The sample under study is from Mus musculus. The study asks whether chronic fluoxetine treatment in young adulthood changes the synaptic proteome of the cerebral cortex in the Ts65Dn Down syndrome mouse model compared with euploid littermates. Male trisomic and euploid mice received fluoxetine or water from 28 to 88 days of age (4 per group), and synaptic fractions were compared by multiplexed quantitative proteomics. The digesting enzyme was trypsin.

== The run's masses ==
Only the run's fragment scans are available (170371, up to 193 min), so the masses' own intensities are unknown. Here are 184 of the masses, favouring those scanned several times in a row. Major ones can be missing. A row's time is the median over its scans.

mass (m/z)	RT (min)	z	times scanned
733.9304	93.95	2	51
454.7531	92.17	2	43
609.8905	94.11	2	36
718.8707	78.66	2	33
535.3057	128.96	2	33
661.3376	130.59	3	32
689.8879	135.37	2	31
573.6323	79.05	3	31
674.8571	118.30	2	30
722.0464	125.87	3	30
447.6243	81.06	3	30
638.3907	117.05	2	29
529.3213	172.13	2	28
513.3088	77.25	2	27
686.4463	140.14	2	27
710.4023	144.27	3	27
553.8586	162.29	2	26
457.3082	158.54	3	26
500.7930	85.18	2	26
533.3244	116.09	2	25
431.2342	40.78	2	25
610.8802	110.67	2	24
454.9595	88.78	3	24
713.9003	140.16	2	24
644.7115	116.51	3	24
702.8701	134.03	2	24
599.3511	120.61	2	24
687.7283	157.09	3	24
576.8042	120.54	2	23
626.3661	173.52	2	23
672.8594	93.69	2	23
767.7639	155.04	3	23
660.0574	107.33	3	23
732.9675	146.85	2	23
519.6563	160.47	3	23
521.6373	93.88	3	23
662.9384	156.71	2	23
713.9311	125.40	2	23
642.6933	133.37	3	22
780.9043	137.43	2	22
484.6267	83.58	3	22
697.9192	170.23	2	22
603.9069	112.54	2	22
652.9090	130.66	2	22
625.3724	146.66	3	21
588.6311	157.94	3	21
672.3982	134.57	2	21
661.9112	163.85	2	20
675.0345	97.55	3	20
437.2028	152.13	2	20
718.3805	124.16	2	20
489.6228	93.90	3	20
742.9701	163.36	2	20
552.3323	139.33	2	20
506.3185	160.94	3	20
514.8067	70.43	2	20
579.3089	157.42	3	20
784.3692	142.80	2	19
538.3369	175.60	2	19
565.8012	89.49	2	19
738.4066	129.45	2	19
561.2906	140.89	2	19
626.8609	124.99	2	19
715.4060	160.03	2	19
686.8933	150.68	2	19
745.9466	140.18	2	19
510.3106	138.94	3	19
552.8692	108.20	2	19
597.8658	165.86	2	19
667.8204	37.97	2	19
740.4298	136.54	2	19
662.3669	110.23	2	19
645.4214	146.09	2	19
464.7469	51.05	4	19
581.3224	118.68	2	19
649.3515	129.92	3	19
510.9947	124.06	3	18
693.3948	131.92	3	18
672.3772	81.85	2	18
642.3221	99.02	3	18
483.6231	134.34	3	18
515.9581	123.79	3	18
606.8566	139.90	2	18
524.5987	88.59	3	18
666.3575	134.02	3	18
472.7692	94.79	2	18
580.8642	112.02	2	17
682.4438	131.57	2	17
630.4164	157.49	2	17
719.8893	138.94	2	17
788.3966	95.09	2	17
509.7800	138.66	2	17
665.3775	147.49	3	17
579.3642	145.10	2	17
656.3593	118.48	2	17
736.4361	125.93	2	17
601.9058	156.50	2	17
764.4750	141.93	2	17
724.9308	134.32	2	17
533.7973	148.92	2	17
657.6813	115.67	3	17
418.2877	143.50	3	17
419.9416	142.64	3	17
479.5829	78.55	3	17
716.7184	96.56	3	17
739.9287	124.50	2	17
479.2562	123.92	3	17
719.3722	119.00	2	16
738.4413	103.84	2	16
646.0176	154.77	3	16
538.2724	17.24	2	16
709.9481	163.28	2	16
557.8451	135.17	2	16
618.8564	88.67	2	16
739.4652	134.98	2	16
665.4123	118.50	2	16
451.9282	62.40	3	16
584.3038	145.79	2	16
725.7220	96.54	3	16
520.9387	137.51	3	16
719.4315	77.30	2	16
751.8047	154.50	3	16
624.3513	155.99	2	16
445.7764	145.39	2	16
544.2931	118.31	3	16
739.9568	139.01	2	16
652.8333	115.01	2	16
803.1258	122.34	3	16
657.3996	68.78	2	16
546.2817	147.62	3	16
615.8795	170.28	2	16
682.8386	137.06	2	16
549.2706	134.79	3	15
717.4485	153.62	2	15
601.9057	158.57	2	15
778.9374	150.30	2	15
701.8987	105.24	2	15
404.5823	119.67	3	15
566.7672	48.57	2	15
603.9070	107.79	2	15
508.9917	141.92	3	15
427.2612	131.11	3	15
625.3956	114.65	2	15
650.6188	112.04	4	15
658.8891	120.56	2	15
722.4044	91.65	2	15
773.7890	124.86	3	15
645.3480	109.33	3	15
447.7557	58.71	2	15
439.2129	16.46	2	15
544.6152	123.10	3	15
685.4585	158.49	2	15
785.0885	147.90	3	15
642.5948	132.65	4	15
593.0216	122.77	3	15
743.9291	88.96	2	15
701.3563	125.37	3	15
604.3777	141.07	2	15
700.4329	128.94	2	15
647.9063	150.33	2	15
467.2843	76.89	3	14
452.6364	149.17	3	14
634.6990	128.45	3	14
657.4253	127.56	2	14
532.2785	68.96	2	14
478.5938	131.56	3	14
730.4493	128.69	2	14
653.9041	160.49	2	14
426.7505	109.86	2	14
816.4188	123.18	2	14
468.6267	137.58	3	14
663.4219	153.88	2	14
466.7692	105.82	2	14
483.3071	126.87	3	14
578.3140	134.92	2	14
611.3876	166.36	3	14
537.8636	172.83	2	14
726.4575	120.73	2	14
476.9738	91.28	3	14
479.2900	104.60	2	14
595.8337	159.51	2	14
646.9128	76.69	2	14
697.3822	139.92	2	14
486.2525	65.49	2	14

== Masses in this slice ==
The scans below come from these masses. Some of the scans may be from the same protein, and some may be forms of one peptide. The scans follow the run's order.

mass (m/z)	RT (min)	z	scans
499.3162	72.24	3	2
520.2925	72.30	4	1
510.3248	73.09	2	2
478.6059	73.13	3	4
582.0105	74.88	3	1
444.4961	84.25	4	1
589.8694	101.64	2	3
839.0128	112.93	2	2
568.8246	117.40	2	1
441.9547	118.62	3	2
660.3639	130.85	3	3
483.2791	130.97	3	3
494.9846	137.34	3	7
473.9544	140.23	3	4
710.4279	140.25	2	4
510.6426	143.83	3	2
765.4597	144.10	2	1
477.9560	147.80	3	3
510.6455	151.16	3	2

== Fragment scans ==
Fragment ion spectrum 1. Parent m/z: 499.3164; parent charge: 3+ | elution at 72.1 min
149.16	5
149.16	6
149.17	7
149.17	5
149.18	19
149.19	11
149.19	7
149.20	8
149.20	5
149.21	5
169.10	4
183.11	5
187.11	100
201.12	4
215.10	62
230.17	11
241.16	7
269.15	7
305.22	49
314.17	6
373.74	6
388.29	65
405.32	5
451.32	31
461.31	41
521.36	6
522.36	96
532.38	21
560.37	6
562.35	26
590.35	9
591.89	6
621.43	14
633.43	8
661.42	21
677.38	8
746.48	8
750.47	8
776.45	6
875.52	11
Top candidate: DVVK[TMTpro]EVAK[TMTpro], probability 0.99
From: Proteasome subunit alpha type-3 (Psma3, O70435)
Fragment assignments: a(2) = 187.11, y(2) = 522.36, b(2) = 215.10, intact tag = 305.22, y(1) = 451.32, internal-K[TMTpro]E = 562.35, internal-VK[TMTpro]E = 661.42, internal-VK[TMTpro] = 532.38, y(3) = 621.43, b(5) = 875.52, b(4) = 746.48, y(4) = 750.47, y(5)++ = 591.89, b(3) = 314.17, b(4)++ = 373.74

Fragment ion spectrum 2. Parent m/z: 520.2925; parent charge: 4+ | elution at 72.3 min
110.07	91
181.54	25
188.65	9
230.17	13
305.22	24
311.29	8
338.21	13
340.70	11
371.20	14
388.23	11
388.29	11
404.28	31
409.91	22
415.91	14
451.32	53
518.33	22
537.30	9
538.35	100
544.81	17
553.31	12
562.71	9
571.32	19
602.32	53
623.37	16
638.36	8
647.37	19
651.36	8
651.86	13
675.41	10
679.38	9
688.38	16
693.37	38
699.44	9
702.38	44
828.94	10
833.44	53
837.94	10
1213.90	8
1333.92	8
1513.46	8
Top candidate: [TMTpro]-VNEADVRDVTHSK[TMTpro], probability 0.99
From: Disks large homolog 1 (Dlg1, Q811D0)
Fragment assignments: y(2) = 538.35, imm(H) = 110.07, y(1) = 451.32, b(5) = 833.44, b(8)++ = 602.32, b(10)++ = 702.38, b(10)-H2O++ = 693.37, b(1) = 404.28, intact tag = 305.22, b(2) = 518.33, b(3) = 647.37, b(7)++ = 544.81, y(8)++ = 623.37, y(8)+++ = 415.91, internal-DVR = 371.20, b(9)++ = 651.86, y(3)++ = 338.21, y(12)++ = 837.94, y(12)-H2O++ = 828.94, y(3) = 675.41

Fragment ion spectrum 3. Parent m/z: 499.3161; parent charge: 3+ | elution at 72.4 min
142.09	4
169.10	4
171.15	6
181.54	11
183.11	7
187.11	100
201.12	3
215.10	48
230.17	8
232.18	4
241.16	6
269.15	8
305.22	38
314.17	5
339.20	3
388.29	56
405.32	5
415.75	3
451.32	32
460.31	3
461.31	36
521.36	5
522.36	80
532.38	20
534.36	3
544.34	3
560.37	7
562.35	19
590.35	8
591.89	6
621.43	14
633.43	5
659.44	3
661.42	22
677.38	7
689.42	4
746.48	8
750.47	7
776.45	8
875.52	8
The same precursor as scan 1 and at about the same time. Recurring here: that scan's b(3), b(4), b(5), y(1), y(2), y(3), y(4) and y(5)++.
Top candidate: DVVK[TMTpro]EVAK[TMTpro], probability 0.99
From: Proteasome subunit alpha type-3 (Psma3, O70435)
Fragment assignments: a(2) = 187.11, y(2) = 522.36, b(2) = 215.10, intact tag = 305.22, y(1) = 451.32, internal-VK[TMTpro]E = 661.42, internal-VK[TMTpro] = 532.38, internal-K[TMTpro]E = 562.35, y(3) = 621.43, b(5) = 875.52, b(4) = 746.48, y(4) = 750.47, y(5)++ = 591.89, b(3) = 314.17, internal-K[TMTpro]E-H2O = 544.34, internal-K[TMTpro]E-CO = 534.36

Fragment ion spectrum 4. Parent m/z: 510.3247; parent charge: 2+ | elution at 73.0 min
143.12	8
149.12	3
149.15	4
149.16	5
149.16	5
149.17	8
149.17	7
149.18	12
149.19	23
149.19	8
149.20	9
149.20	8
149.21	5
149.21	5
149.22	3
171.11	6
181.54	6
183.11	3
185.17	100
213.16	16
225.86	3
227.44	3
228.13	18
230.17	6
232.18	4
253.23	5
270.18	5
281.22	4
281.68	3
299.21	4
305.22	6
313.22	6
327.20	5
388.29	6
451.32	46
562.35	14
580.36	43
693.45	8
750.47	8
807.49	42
Top candidate: VIGGLEK[TMTpro], probability 0.95
From: Mitochondrial inner membrane m-AAA protease component AFG3L2 (Afg3l2, Q8JZQ2) (or a close relative)
Fragment assignments: a(2) = 185.17, y(1) = 451.32, y(2) = 580.36, y(5) = 807.49, internal-IGG = 228.13, b(2) = 213.16, y(2)-H2O = 562.35, internal-IG-CO = 143.12, y(3) = 693.45, y(4) = 750.47, internal-IG = 171.11, intact tag = 305.22, b(4) = 327.20, b(3) = 270.18, a(4) = 299.21

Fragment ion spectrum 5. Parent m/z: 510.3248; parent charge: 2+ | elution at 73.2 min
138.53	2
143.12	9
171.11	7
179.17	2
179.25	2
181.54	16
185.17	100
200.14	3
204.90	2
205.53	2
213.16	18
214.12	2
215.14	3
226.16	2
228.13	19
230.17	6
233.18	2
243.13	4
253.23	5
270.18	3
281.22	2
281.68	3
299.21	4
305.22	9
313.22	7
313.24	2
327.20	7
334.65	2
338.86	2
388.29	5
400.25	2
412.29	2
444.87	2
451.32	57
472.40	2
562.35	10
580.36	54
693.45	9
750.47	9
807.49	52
The same precursor as scan 4 and at about the same time. Shared peaks include that scan's b(2), b(3), b(4), y(1), y(2), y(3), y(4) and y(5).
Top candidate: VIGGLEK[TMTpro], probability 0.95
From: Mitochondrial inner membrane m-AAA protease component AFG3L2 (Afg3l2, Q8JZQ2) (or a close relative)
Fragment assignments: a(2) = 185.17, y(1) = 451.32, y(2) = 580.36, y(5) = 807.49, internal-IGG = 228.13, b(2) = 213.16, y(2)-H2O = 562.35, y(4) = 750.47, y(3) = 693.45, internal-IG-CO = 143.12, intact tag = 305.22, internal-IG = 171.11, b(4) = 327.20, a(4) = 299.21, internal-LE = 243.13, b(3) = 270.18, internal-LE-CO = 215.14

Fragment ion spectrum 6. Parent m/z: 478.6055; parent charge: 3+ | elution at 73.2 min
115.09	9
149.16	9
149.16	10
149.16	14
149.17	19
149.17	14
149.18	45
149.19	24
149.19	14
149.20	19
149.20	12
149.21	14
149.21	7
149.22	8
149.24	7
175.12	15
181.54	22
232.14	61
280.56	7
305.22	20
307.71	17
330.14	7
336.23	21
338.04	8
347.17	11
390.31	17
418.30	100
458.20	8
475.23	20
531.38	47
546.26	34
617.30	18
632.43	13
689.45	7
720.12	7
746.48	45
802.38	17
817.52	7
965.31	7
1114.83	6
Top candidate: [TMTpro]-IITGGAAAQDGR, probability 0.99
From: Disks large homolog 1 (Dlg1, Q811D0)
Fragment assignments: b(1) = 418.30, y(2) = 232.14, b(2) = 531.38, b(5) = 746.48, y(5) = 546.26, intact tag = 305.22, y(4) = 475.23, y(6) = 617.30, y(9) = 802.38, a(1) = 390.31, y(1) = 175.12, b(3) = 632.43, y(3) = 347.17, y(4)-NH3 = 458.20, b(4) = 689.45, y(3)-NH3 = 330.14, b(6) = 817.52

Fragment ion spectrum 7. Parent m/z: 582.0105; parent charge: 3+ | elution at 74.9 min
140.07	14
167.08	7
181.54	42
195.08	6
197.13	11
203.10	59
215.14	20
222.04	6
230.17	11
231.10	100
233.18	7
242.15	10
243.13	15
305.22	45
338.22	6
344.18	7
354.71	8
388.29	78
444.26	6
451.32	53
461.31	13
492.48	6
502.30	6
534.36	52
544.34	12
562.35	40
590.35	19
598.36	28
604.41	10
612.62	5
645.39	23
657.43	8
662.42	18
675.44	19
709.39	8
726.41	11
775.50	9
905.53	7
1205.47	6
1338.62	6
Top candidate: TEIEK[TMTpro]LQM[Oxidation]K[TMTpro], probability 0.99
From: Proteasome subunit alpha type-3 (Psma3, O70435)
Fragment assignments: b(2) = 231.10, a(2) = 203.10, y(1) = 451.32, y(2)-CH4SO = 534.36, intact tag = 305.22, y(2) = 598.36, internal-IEK[TMTpro] = 675.44, y(3)-CH4SO = 662.42, y(3) = 726.41, y(4)-CH4SO = 775.50, internal-IEK[TMTpro]-H2O = 657.43, y(3)-NH3 = 709.39, b(5) = 905.53, b(3) = 344.18, b(5)-H2O++ = 444.26

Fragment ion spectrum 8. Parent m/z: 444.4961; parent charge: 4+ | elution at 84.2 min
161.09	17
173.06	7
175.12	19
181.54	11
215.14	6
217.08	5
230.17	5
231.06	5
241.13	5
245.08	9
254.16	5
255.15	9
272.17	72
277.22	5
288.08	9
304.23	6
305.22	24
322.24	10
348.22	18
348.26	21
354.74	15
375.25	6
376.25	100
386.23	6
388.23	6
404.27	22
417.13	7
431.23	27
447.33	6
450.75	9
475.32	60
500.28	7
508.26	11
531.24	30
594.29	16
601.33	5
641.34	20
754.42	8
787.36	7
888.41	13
Top candidate: [TMTpro]-AVLGDDEITREPR, probability 0.99
From: Disks large homolog 1 (Dlg1, Q811D0)
Fragment assignments: b(1) = 376.25, y(2) = 272.17, b(2) = 475.32, intact tag = 305.22, a(1) = 348.26, y(5)-NH3 = 641.34, y(1) = 175.12, y(10)++ = 594.29, y(8)++ = 508.26, internal-DE = 245.08, internal-GDD = 288.08, y(2)-NH3 = 255.15, y(7)++ = 450.75, y(6)-NH3 = 754.42, internal-GD = 173.06, internal-GDDE = 417.13, internal-EITR = 500.28, y(6)++ = 386.23, a(2) = 447.33, internal-IT = 215.14, internal-DD = 231.06, y(2)-H2O = 254.16, internal-DE-CO = 217.08

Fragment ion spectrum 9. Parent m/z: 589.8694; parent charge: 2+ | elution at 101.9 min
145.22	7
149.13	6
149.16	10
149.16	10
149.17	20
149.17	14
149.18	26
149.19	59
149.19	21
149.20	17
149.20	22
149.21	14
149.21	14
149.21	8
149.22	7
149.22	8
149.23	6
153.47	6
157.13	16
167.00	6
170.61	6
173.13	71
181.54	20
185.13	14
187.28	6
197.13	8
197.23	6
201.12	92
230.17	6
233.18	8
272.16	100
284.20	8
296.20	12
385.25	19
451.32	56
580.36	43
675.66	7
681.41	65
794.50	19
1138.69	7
Top candidate: TVALLTEK[TMTpro], probability 0.99
From: Mitochondrial inner membrane m-AAA protease component AFG3L2 (Afg3l2, Q8JZQ2)
Fragment assignments: b(3) = 272.16, b(2) = 201.12, a(2) = 173.13, y(3) = 681.41, y(1) = 451.32, y(2) = 580.36, y(4) = 794.50, b(4) = 385.25, internal-AL-CO = 157.13, internal-AL = 185.13, internal-VAL = 284.20

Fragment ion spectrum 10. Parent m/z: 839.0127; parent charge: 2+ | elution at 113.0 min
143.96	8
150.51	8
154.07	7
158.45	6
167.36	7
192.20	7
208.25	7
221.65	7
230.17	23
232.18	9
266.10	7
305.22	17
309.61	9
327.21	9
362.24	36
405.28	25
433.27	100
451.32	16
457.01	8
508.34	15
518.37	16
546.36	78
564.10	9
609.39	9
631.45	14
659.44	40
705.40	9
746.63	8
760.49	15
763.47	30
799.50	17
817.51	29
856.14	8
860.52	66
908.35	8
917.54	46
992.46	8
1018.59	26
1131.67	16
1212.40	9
Top candidate: [TMTpro]-GAILTGPPGTGK[TMTpro], probability 0.99
From: Mitochondrial inner membrane m-AAA protease component AFG3L2 (Afg3l2, Q8JZQ2)
Fragment assignments: b(2) = 433.27, b(3) = 546.36, y(6) = 860.52, y(7) = 917.54, b(4) = 659.44, b(1) = 362.24, y(5) = 763.47, b(6) = 817.51, y(8) = 1018.59, a(2) = 405.28, intact tag = 305.22, b(6)-H2O = 799.50, y(9) = 1131.67, y(1) = 451.32, a(3) = 518.37, y(2) = 508.34, b(5) = 760.49, a(4) = 631.45, y(3) = 609.39

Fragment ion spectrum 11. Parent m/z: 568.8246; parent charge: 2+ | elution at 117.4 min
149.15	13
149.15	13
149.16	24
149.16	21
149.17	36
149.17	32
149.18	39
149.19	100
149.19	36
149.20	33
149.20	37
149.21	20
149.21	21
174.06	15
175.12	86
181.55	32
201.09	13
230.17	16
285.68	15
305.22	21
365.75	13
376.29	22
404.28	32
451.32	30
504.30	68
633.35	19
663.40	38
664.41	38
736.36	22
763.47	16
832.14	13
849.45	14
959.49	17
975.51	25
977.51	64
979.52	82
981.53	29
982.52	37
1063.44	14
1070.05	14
Top candidate: [TMTpro]-VNDCILR, probability 0.95
From: Disks large homolog 1 (Dlg1, Q811D0) (or a close relative)
Fragment assignments: y(1) = 175.12, y(4) = 504.30, b(1) = 404.28, b(4) = 736.36, a(1) = 376.29, intact tag = 305.22, b(3) = 633.35, b(5) = 849.45

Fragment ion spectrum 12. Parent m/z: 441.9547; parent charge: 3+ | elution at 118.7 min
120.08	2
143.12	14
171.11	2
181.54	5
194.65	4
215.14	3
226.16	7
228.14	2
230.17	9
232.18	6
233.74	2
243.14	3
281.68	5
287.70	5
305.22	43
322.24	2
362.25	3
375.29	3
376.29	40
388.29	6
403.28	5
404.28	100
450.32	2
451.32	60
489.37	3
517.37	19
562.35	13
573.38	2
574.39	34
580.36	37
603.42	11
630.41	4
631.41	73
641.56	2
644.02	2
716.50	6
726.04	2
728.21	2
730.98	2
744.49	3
Relative to scan 5, this peptide measures about 304.21 Da heavier. Recurring here: that scan's y(1) and y(2). Moved by the same mass: that scan's b(2) to 517.37, b(3) to 574.39, b(4) to 631.41.
Top candidate: [TMTpro]-VIGGLEK[TMTpro], probability 0.95
From: Mitochondrial inner membrane m-AAA protease component AFG3L2 (Afg3l2, Q8JZQ2) (or a close relative)
Fragment assignments: b(1) = 404.28, b(4) = 631.41, y(1) = 451.32, intact tag = 305.22, a(1) = 376.29, y(2) = 580.36, b(3) = 574.39, b(2) = 517.37, internal-IG-CO = 143.12, y(2)-H2O = 562.35, a(4) = 603.42, y(1)++ = 226.16, a(5) = 716.50, y(2)-H2O++ = 281.68, internal-LE-CO = 215.14, b(5) = 744.49, internal-LE = 243.14, a(2) = 489.37, internal-IGG = 228.14, internal-IG = 171.11

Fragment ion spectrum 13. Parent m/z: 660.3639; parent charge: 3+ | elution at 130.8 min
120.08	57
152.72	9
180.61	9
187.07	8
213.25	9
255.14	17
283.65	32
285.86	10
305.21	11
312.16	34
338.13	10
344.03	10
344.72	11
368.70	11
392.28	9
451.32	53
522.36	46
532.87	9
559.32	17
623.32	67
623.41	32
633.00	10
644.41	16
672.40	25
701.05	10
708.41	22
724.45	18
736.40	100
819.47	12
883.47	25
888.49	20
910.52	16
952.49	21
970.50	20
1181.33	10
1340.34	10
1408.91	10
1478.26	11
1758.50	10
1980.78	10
Top candidate: [TMTpro]-GM[Oxidation]GGLFSVGETTAK[TMTpro], probability 0.99
From: Mitochondrial inner membrane m-AAA protease component AFG3L2 (Afg3l2, Q8JZQ2)
Fragment assignments: b(5) = 736.40, b(4) = 623.32, imm(F) = 120.08, y(1) = 451.32, y(2) = 522.36, y(3) = 623.41, b(6) = 883.47, b(5)-CH4SO = 672.40, a(5) = 708.41, b(7)-H2O = 952.49, b(7) = 970.50, y(4) = 724.45, b(4)-CH4SO = 559.32, y(6) = 910.52, b(6)-CH4SO = 819.47, intact tag = 305.21, internal-GE = 187.07

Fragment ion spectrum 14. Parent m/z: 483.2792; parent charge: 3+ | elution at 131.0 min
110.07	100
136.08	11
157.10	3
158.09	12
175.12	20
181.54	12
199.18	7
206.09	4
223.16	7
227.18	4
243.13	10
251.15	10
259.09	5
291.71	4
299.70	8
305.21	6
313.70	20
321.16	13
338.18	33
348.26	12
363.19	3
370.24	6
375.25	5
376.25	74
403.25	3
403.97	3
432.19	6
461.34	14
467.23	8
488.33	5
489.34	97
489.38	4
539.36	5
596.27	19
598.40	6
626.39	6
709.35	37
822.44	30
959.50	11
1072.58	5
Top candidate: [TMTpro]-ALHLLEEYR, probability 0.99
From: Disks large homolog 1 (Dlg1, Q811D0)
Fragment assignments: imm(H) = 110.07, b(2) = 489.34, b(1) = 376.25, y(5) = 709.35, y(2) = 338.18, y(6) = 822.44, y(1) = 175.12, b(3)++ = 313.70, y(4) = 596.27, a(2) = 461.34, y(2)-NH3 = 321.16, y(1)-NH3 = 158.09, a(1) = 348.26, imm(Y) = 136.08, y(7) = 959.50, internal-LE = 243.13, internal-LH = 251.15, y(3) = 467.23, internal-LL-CO = 199.18, internal-LH-CO = 223.16, b(4)++ = 370.24, a(3) = 598.40, b(3) = 626.39, intact tag = 305.21, internal-EE = 259.09, y(8) = 1072.58, internal-LL = 227.18

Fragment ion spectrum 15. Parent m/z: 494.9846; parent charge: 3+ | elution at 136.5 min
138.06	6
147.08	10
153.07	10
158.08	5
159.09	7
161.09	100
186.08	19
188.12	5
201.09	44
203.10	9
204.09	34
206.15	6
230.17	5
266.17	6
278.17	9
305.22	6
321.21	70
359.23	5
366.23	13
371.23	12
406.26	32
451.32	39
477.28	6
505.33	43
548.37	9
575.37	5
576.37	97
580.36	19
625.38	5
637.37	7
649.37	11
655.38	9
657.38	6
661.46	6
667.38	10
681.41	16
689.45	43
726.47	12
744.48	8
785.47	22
Against scan 9, the neutral mass is about 304.21 Da heavier. The peaks in common include that scan's y(1), y(2) and y(3). Moved by the same mass: scan 9's b(2) to 505.33, b(3) to 576.37, b(4) to 689.45.
Top candidate: [TMTpro]-TVALLTEK[TMTpro], probability 0.99
From: Mitochondrial inner membrane m-AAA protease component AFG3L2 (Afg3l2, Q8JZQ2)
Fragment assignments: b(3) = 576.37, b(2) = 505.33, b(4) = 689.45, y(1) = 451.32, b(1) = 406.26, y(2) = 580.36, y(3) = 681.41, a(3) = 548.37, intact tag = 305.22, a(4) = 661.46

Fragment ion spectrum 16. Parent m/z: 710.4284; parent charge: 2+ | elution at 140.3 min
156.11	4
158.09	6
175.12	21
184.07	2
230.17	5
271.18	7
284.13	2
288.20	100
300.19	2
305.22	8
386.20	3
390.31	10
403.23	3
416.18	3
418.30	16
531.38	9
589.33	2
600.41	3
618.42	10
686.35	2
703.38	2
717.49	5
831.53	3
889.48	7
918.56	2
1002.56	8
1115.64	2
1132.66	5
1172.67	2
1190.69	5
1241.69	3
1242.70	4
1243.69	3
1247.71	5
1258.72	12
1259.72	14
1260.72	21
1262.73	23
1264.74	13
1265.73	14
Top candidate: [TMTpro]-IISVNSVDLR, probability 0.99
From: Disks large homolog 1 (Dlg1, Q811D0)
Fragment assignments: y(2) = 288.20, y(1) = 175.12, b(1) = 418.30, b(3) = 618.42, a(1) = 390.31, b(2) = 531.38, y(9) = 1002.56, intact tag = 305.22, y(2)-NH3 = 271.18, y(8) = 889.48, y(1)-NH3 = 158.09, b(8) = 1132.66, b(4) = 717.49, b(3)-H2O = 600.41, b(5) = 831.53, y(3) = 403.23, y(3)-NH3 = 386.20, internal-NSVD = 416.18, b(6) = 918.56, y(6) = 703.38, y(5) = 589.33, y(6)-NH3 = 686.35, internal-ISV = 300.19

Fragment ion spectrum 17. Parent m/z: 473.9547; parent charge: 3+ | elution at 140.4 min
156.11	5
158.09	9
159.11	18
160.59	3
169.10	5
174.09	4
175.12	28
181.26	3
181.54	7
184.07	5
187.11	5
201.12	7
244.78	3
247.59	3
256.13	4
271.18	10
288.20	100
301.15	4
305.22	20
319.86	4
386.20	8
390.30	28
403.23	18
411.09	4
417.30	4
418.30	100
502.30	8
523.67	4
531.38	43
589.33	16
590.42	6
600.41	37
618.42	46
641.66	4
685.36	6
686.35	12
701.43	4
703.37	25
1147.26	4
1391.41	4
Same neutral mass as scan 16, at another charge and at about the same time. Recurring here: scan 16's b(1), b(2), b(3), y(1), y(2), y(3), y(5) and y(6).
Top candidate: [TMTpro]-IISVNSVDLR, probability 0.99
From: Disks large homolog 1 (Dlg1, Q811D0)
Fragment assignments: y(2) = 288.20, b(1) = 418.30, b(3) = 618.42, b(2) = 531.38, b(3)-H2O = 600.41, y(1) = 175.12, a(1) = 390.30, y(6) = 703.37, intact tag = 305.22, internal-SV-CO = 159.11, y(3) = 403.23, y(5) = 589.33, y(6)-NH3 = 686.35, y(2)-NH3 = 271.18, y(1)-NH3 = 158.09, y(4) = 502.30, y(3)-NH3 = 386.20, internal-IS = 201.12, a(3) = 590.42, y(6)-H2O = 685.36, internal-SV = 187.11, internal-SV-H2O = 169.10, internal-SVN = 301.15

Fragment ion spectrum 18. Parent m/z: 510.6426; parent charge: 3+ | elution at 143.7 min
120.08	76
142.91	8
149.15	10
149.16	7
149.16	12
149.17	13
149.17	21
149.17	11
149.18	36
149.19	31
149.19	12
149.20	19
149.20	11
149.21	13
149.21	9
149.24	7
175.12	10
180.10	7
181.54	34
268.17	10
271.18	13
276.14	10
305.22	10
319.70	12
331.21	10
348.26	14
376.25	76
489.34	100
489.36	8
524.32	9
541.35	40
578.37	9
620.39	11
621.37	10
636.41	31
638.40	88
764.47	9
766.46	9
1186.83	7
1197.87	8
Top candidate: [TMTpro]-AIFQQPPLGVR, probability 0.99
From: ATP-dependent RNA helicase DHX30 (Dhx30, Q99PU8)
Fragment assignments: b(2) = 489.34, y(6) = 638.40, imm(F) = 120.08, b(1) = 376.25, y(5) = 541.35, b(3) = 636.41, a(1) = 348.26, y(5)++ = 271.18, y(6)++ = 319.70, intact tag = 305.22, y(1) = 175.12, y(6)-NH3 = 621.37, internal-FQ = 276.14, y(3) = 331.21, internal-PLG = 268.17, b(4) = 764.47, y(7) = 766.46, y(5)-NH3 = 524.32

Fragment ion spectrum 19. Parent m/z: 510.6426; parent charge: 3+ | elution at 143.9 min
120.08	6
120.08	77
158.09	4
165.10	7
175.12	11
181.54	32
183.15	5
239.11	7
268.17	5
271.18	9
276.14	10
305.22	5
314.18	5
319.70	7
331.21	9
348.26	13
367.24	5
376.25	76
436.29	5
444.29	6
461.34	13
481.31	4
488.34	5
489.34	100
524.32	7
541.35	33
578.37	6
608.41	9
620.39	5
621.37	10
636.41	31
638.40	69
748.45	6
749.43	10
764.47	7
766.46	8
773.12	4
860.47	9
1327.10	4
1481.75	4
The same precursor as scan 18 and at about the same time. Recurring here: that scan's b(4), y(1), y(3), y(5), y(5)++, y(6), y(6)++ and y(7).
Top candidate: [TMTpro]-AIFQQPPLGVR, probability 0.99
From: ATP-dependent RNA helicase DHX30 (Dhx30, Q99PU8)
Fragment assignments: b(2) = 489.34, imm(F) = 120.08, b(1) = 376.25, y(6) = 638.40, y(5) = 541.35, b(3) = 636.41, a(2) = 461.34, a(1) = 348.26, y(1) = 175.12, y(7)-NH3 = 749.43, y(6)-NH3 = 621.37, internal-FQ = 276.14, y(3) = 331.21, y(5)++ = 271.18, a(3) = 608.41, y(7) = 766.46, y(6)++ = 319.70, y(5)-NH3 = 524.32, b(4) = 764.47, y(4) = 444.29, internal-PLG = 268.17, y(3)-NH3 = 314.18, internal-PLGV = 367.24, intact tag = 305.22, y(1)-NH3 = 158.09

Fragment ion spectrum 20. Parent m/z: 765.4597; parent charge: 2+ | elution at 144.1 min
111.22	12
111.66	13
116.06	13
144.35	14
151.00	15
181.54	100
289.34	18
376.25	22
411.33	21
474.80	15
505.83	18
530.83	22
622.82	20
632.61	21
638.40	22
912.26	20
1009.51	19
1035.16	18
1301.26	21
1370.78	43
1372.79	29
Top candidate: [TMTpro]-AIFQQPPLGVR, probability 0.60
From: ATP-dependent RNA helicase DHX30 (Dhx30, Q99PU8), if the peptide is right
Fragment assignments: b(1) = 376.25, y(6) = 638.40

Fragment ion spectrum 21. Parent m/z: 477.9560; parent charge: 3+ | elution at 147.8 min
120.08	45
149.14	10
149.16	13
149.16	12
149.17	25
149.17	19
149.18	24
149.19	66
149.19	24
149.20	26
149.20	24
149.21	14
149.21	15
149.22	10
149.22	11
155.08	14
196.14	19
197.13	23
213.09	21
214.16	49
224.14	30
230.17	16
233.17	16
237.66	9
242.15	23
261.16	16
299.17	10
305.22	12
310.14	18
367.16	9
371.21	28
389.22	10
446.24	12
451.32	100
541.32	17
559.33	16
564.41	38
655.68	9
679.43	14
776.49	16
Top candidate: QIFIGPPDIK[TMTpro], probability 0.99
From: Mitochondrial inner membrane m-AAA protease component AFG3L2 (Afg3l2, Q8JZQ2)
Fragment assignments: y(1) = 451.32, a(2) = 214.16, imm(F) = 120.08, y(2) = 564.41, b(2)-H2O = 224.14, b(3)-H2O = 371.21, b(2) = 242.15, internal-PD = 213.09, internal-PPD = 310.14, b(5)-H2O = 541.32, y(4) = 776.49, internal-IF-CO = 233.17, internal-IF = 261.16, b(5) = 559.33, y(3) = 679.43, internal-GP = 155.08, intact tag = 305.22, b(3) = 389.22, internal-GPPD = 367.16

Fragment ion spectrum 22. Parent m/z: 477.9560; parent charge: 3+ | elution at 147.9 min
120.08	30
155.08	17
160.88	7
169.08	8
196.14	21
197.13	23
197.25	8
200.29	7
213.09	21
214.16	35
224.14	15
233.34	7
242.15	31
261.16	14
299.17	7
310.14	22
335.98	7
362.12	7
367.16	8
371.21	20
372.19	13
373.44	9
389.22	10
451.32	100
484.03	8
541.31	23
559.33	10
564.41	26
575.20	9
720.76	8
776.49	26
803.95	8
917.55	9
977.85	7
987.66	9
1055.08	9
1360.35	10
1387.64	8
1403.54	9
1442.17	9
The same precursor as scan 21 and at about the same time. Recurring here: that scan's b(2), b(3), b(5), y(1), y(2) and y(4).
Top candidate: QIFIGPPDIK[TMTpro], probability 0.99
From: Mitochondrial inner membrane m-AAA protease component AFG3L2 (Afg3l2, Q8JZQ2)
Fragment assignments: y(1) = 451.32, a(2) = 214.16, b(2) = 242.15, imm(F) = 120.08, y(4) = 776.49, y(2) = 564.41, b(5)-H2O = 541.31, internal-PPD = 310.14, internal-PD = 213.09, b(3)-H2O = 371.21, internal-GP = 155.08, b(2)-H2O = 224.14, internal-IF = 261.16, b(3)-NH3 = 372.19, b(5) = 559.33, b(3) = 389.22, internal-GPPD = 367.16

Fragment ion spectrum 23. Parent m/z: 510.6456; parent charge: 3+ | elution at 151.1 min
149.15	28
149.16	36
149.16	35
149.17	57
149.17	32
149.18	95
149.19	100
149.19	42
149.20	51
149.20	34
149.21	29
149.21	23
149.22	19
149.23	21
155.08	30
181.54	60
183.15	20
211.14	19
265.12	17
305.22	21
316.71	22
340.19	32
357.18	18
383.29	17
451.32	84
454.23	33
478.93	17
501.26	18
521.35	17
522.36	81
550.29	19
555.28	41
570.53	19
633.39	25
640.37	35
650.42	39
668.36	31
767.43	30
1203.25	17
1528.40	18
Top candidate: TPLENLVLQAK[TMTpro], probability 0.99
From: ATP-dependent RNA helicase DHX30 (Dhx30, Q99PU8)
Fragment assignments: y(1) = 451.32, y(2) = 522.36, b(5) = 555.28, y(3) = 650.42, a(6) = 640.37, internal-PLEN = 454.23, internal-PLE = 340.19, b(6) = 668.36, b(7) = 767.43, y(3)-NH3 = 633.39, intact tag = 305.22, internal-LEN = 357.18

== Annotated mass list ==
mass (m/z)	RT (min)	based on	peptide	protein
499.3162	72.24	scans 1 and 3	DVVK[TMTpro]EVAK[TMTpro]	Psma3
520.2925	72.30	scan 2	[TMTpro]-VNEADVRDVTHSK[TMTpro]	Dlg1
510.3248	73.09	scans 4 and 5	VIGGLEK[TMTpro]	Afg3l2 (or a close relative)
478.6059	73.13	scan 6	[TMTpro]-IITGGAAAQDGR	Dlg1
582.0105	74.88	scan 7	TEIEK[TMTpro]LQM[Oxidation]K[TMTpro]	Psma3
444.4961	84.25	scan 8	[TMTpro]-AVLGDDEITREPR	Dlg1
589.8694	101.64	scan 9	TVALLTEK[TMTpro]	Afg3l2
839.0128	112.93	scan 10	[TMTpro]-GAILTGPPGTGK[TMTpro]	Afg3l2
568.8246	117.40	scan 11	[TMTpro]-VNDCILR	Dlg1 (or a close relative)
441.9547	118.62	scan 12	[TMTpro]-VIGGLEK[TMTpro]	Afg3l2 (or a close relative)
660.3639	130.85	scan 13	[TMTpro]-GM[Oxidation]GGLFSVGETTAK[TMTpro]	Afg3l2
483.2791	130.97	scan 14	[TMTpro]-ALHLLEEYR	Dlg1
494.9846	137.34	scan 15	[TMTpro]-TVALLTEK[TMTpro]	Afg3l2
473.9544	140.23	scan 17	[TMTpro]-IISVNSVDLR	Dlg1
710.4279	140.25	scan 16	[TMTpro]-IISVNSVDLR	Dlg1
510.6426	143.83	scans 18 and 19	[TMTpro]-AIFQQPPLGVR	Dhx30
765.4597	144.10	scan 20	[TMTpro]-AIFQQPPLGVR (uncertain)	Dhx30, if the peptide is right
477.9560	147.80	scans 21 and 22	QIFIGPPDIK[TMTpro]	Afg3l2
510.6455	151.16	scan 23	TPLENLVLQAK[TMTpro]	Dhx30

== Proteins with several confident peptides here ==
- Scans 1, 3 and 7: 2 peptides of Proteasome subunit alpha type-3 (Psma3, O70435). These scans cover residues 175-183 and 189-196 of its 255 residues.
- Scans 2, 6, 8, 11, 14, 16 and 17: 6 peptides of Disks large homolog 1 (Dlg1, Q811D0). These scans cover residues 11-19, 258-269, 272-291, 453-465 and 512-521 of its 905 residues. 1 of the peptides could also come from a close relative.
- Scans 4, 5, 9, 10, 12, 13, 15, 21 and 22: 5 peptides of Mitochondrial inner membrane m-AAA protease component AFG3L2 (Afg3l2, Q8JZQ2). These scans cover residues 283-296, 342-353, 471-480, 551-557 and 711-718 of its 802 residues. 1 of the peptides could also come from a close relative.
- Scans 18, 19 and 23: 2 peptides of ATP-dependent RNA helicase DHX30 (Dhx30, Q99PU8). These scans cover residues 738-748 and 837-847 of its 1217 residues. Scan 20 may belong here too.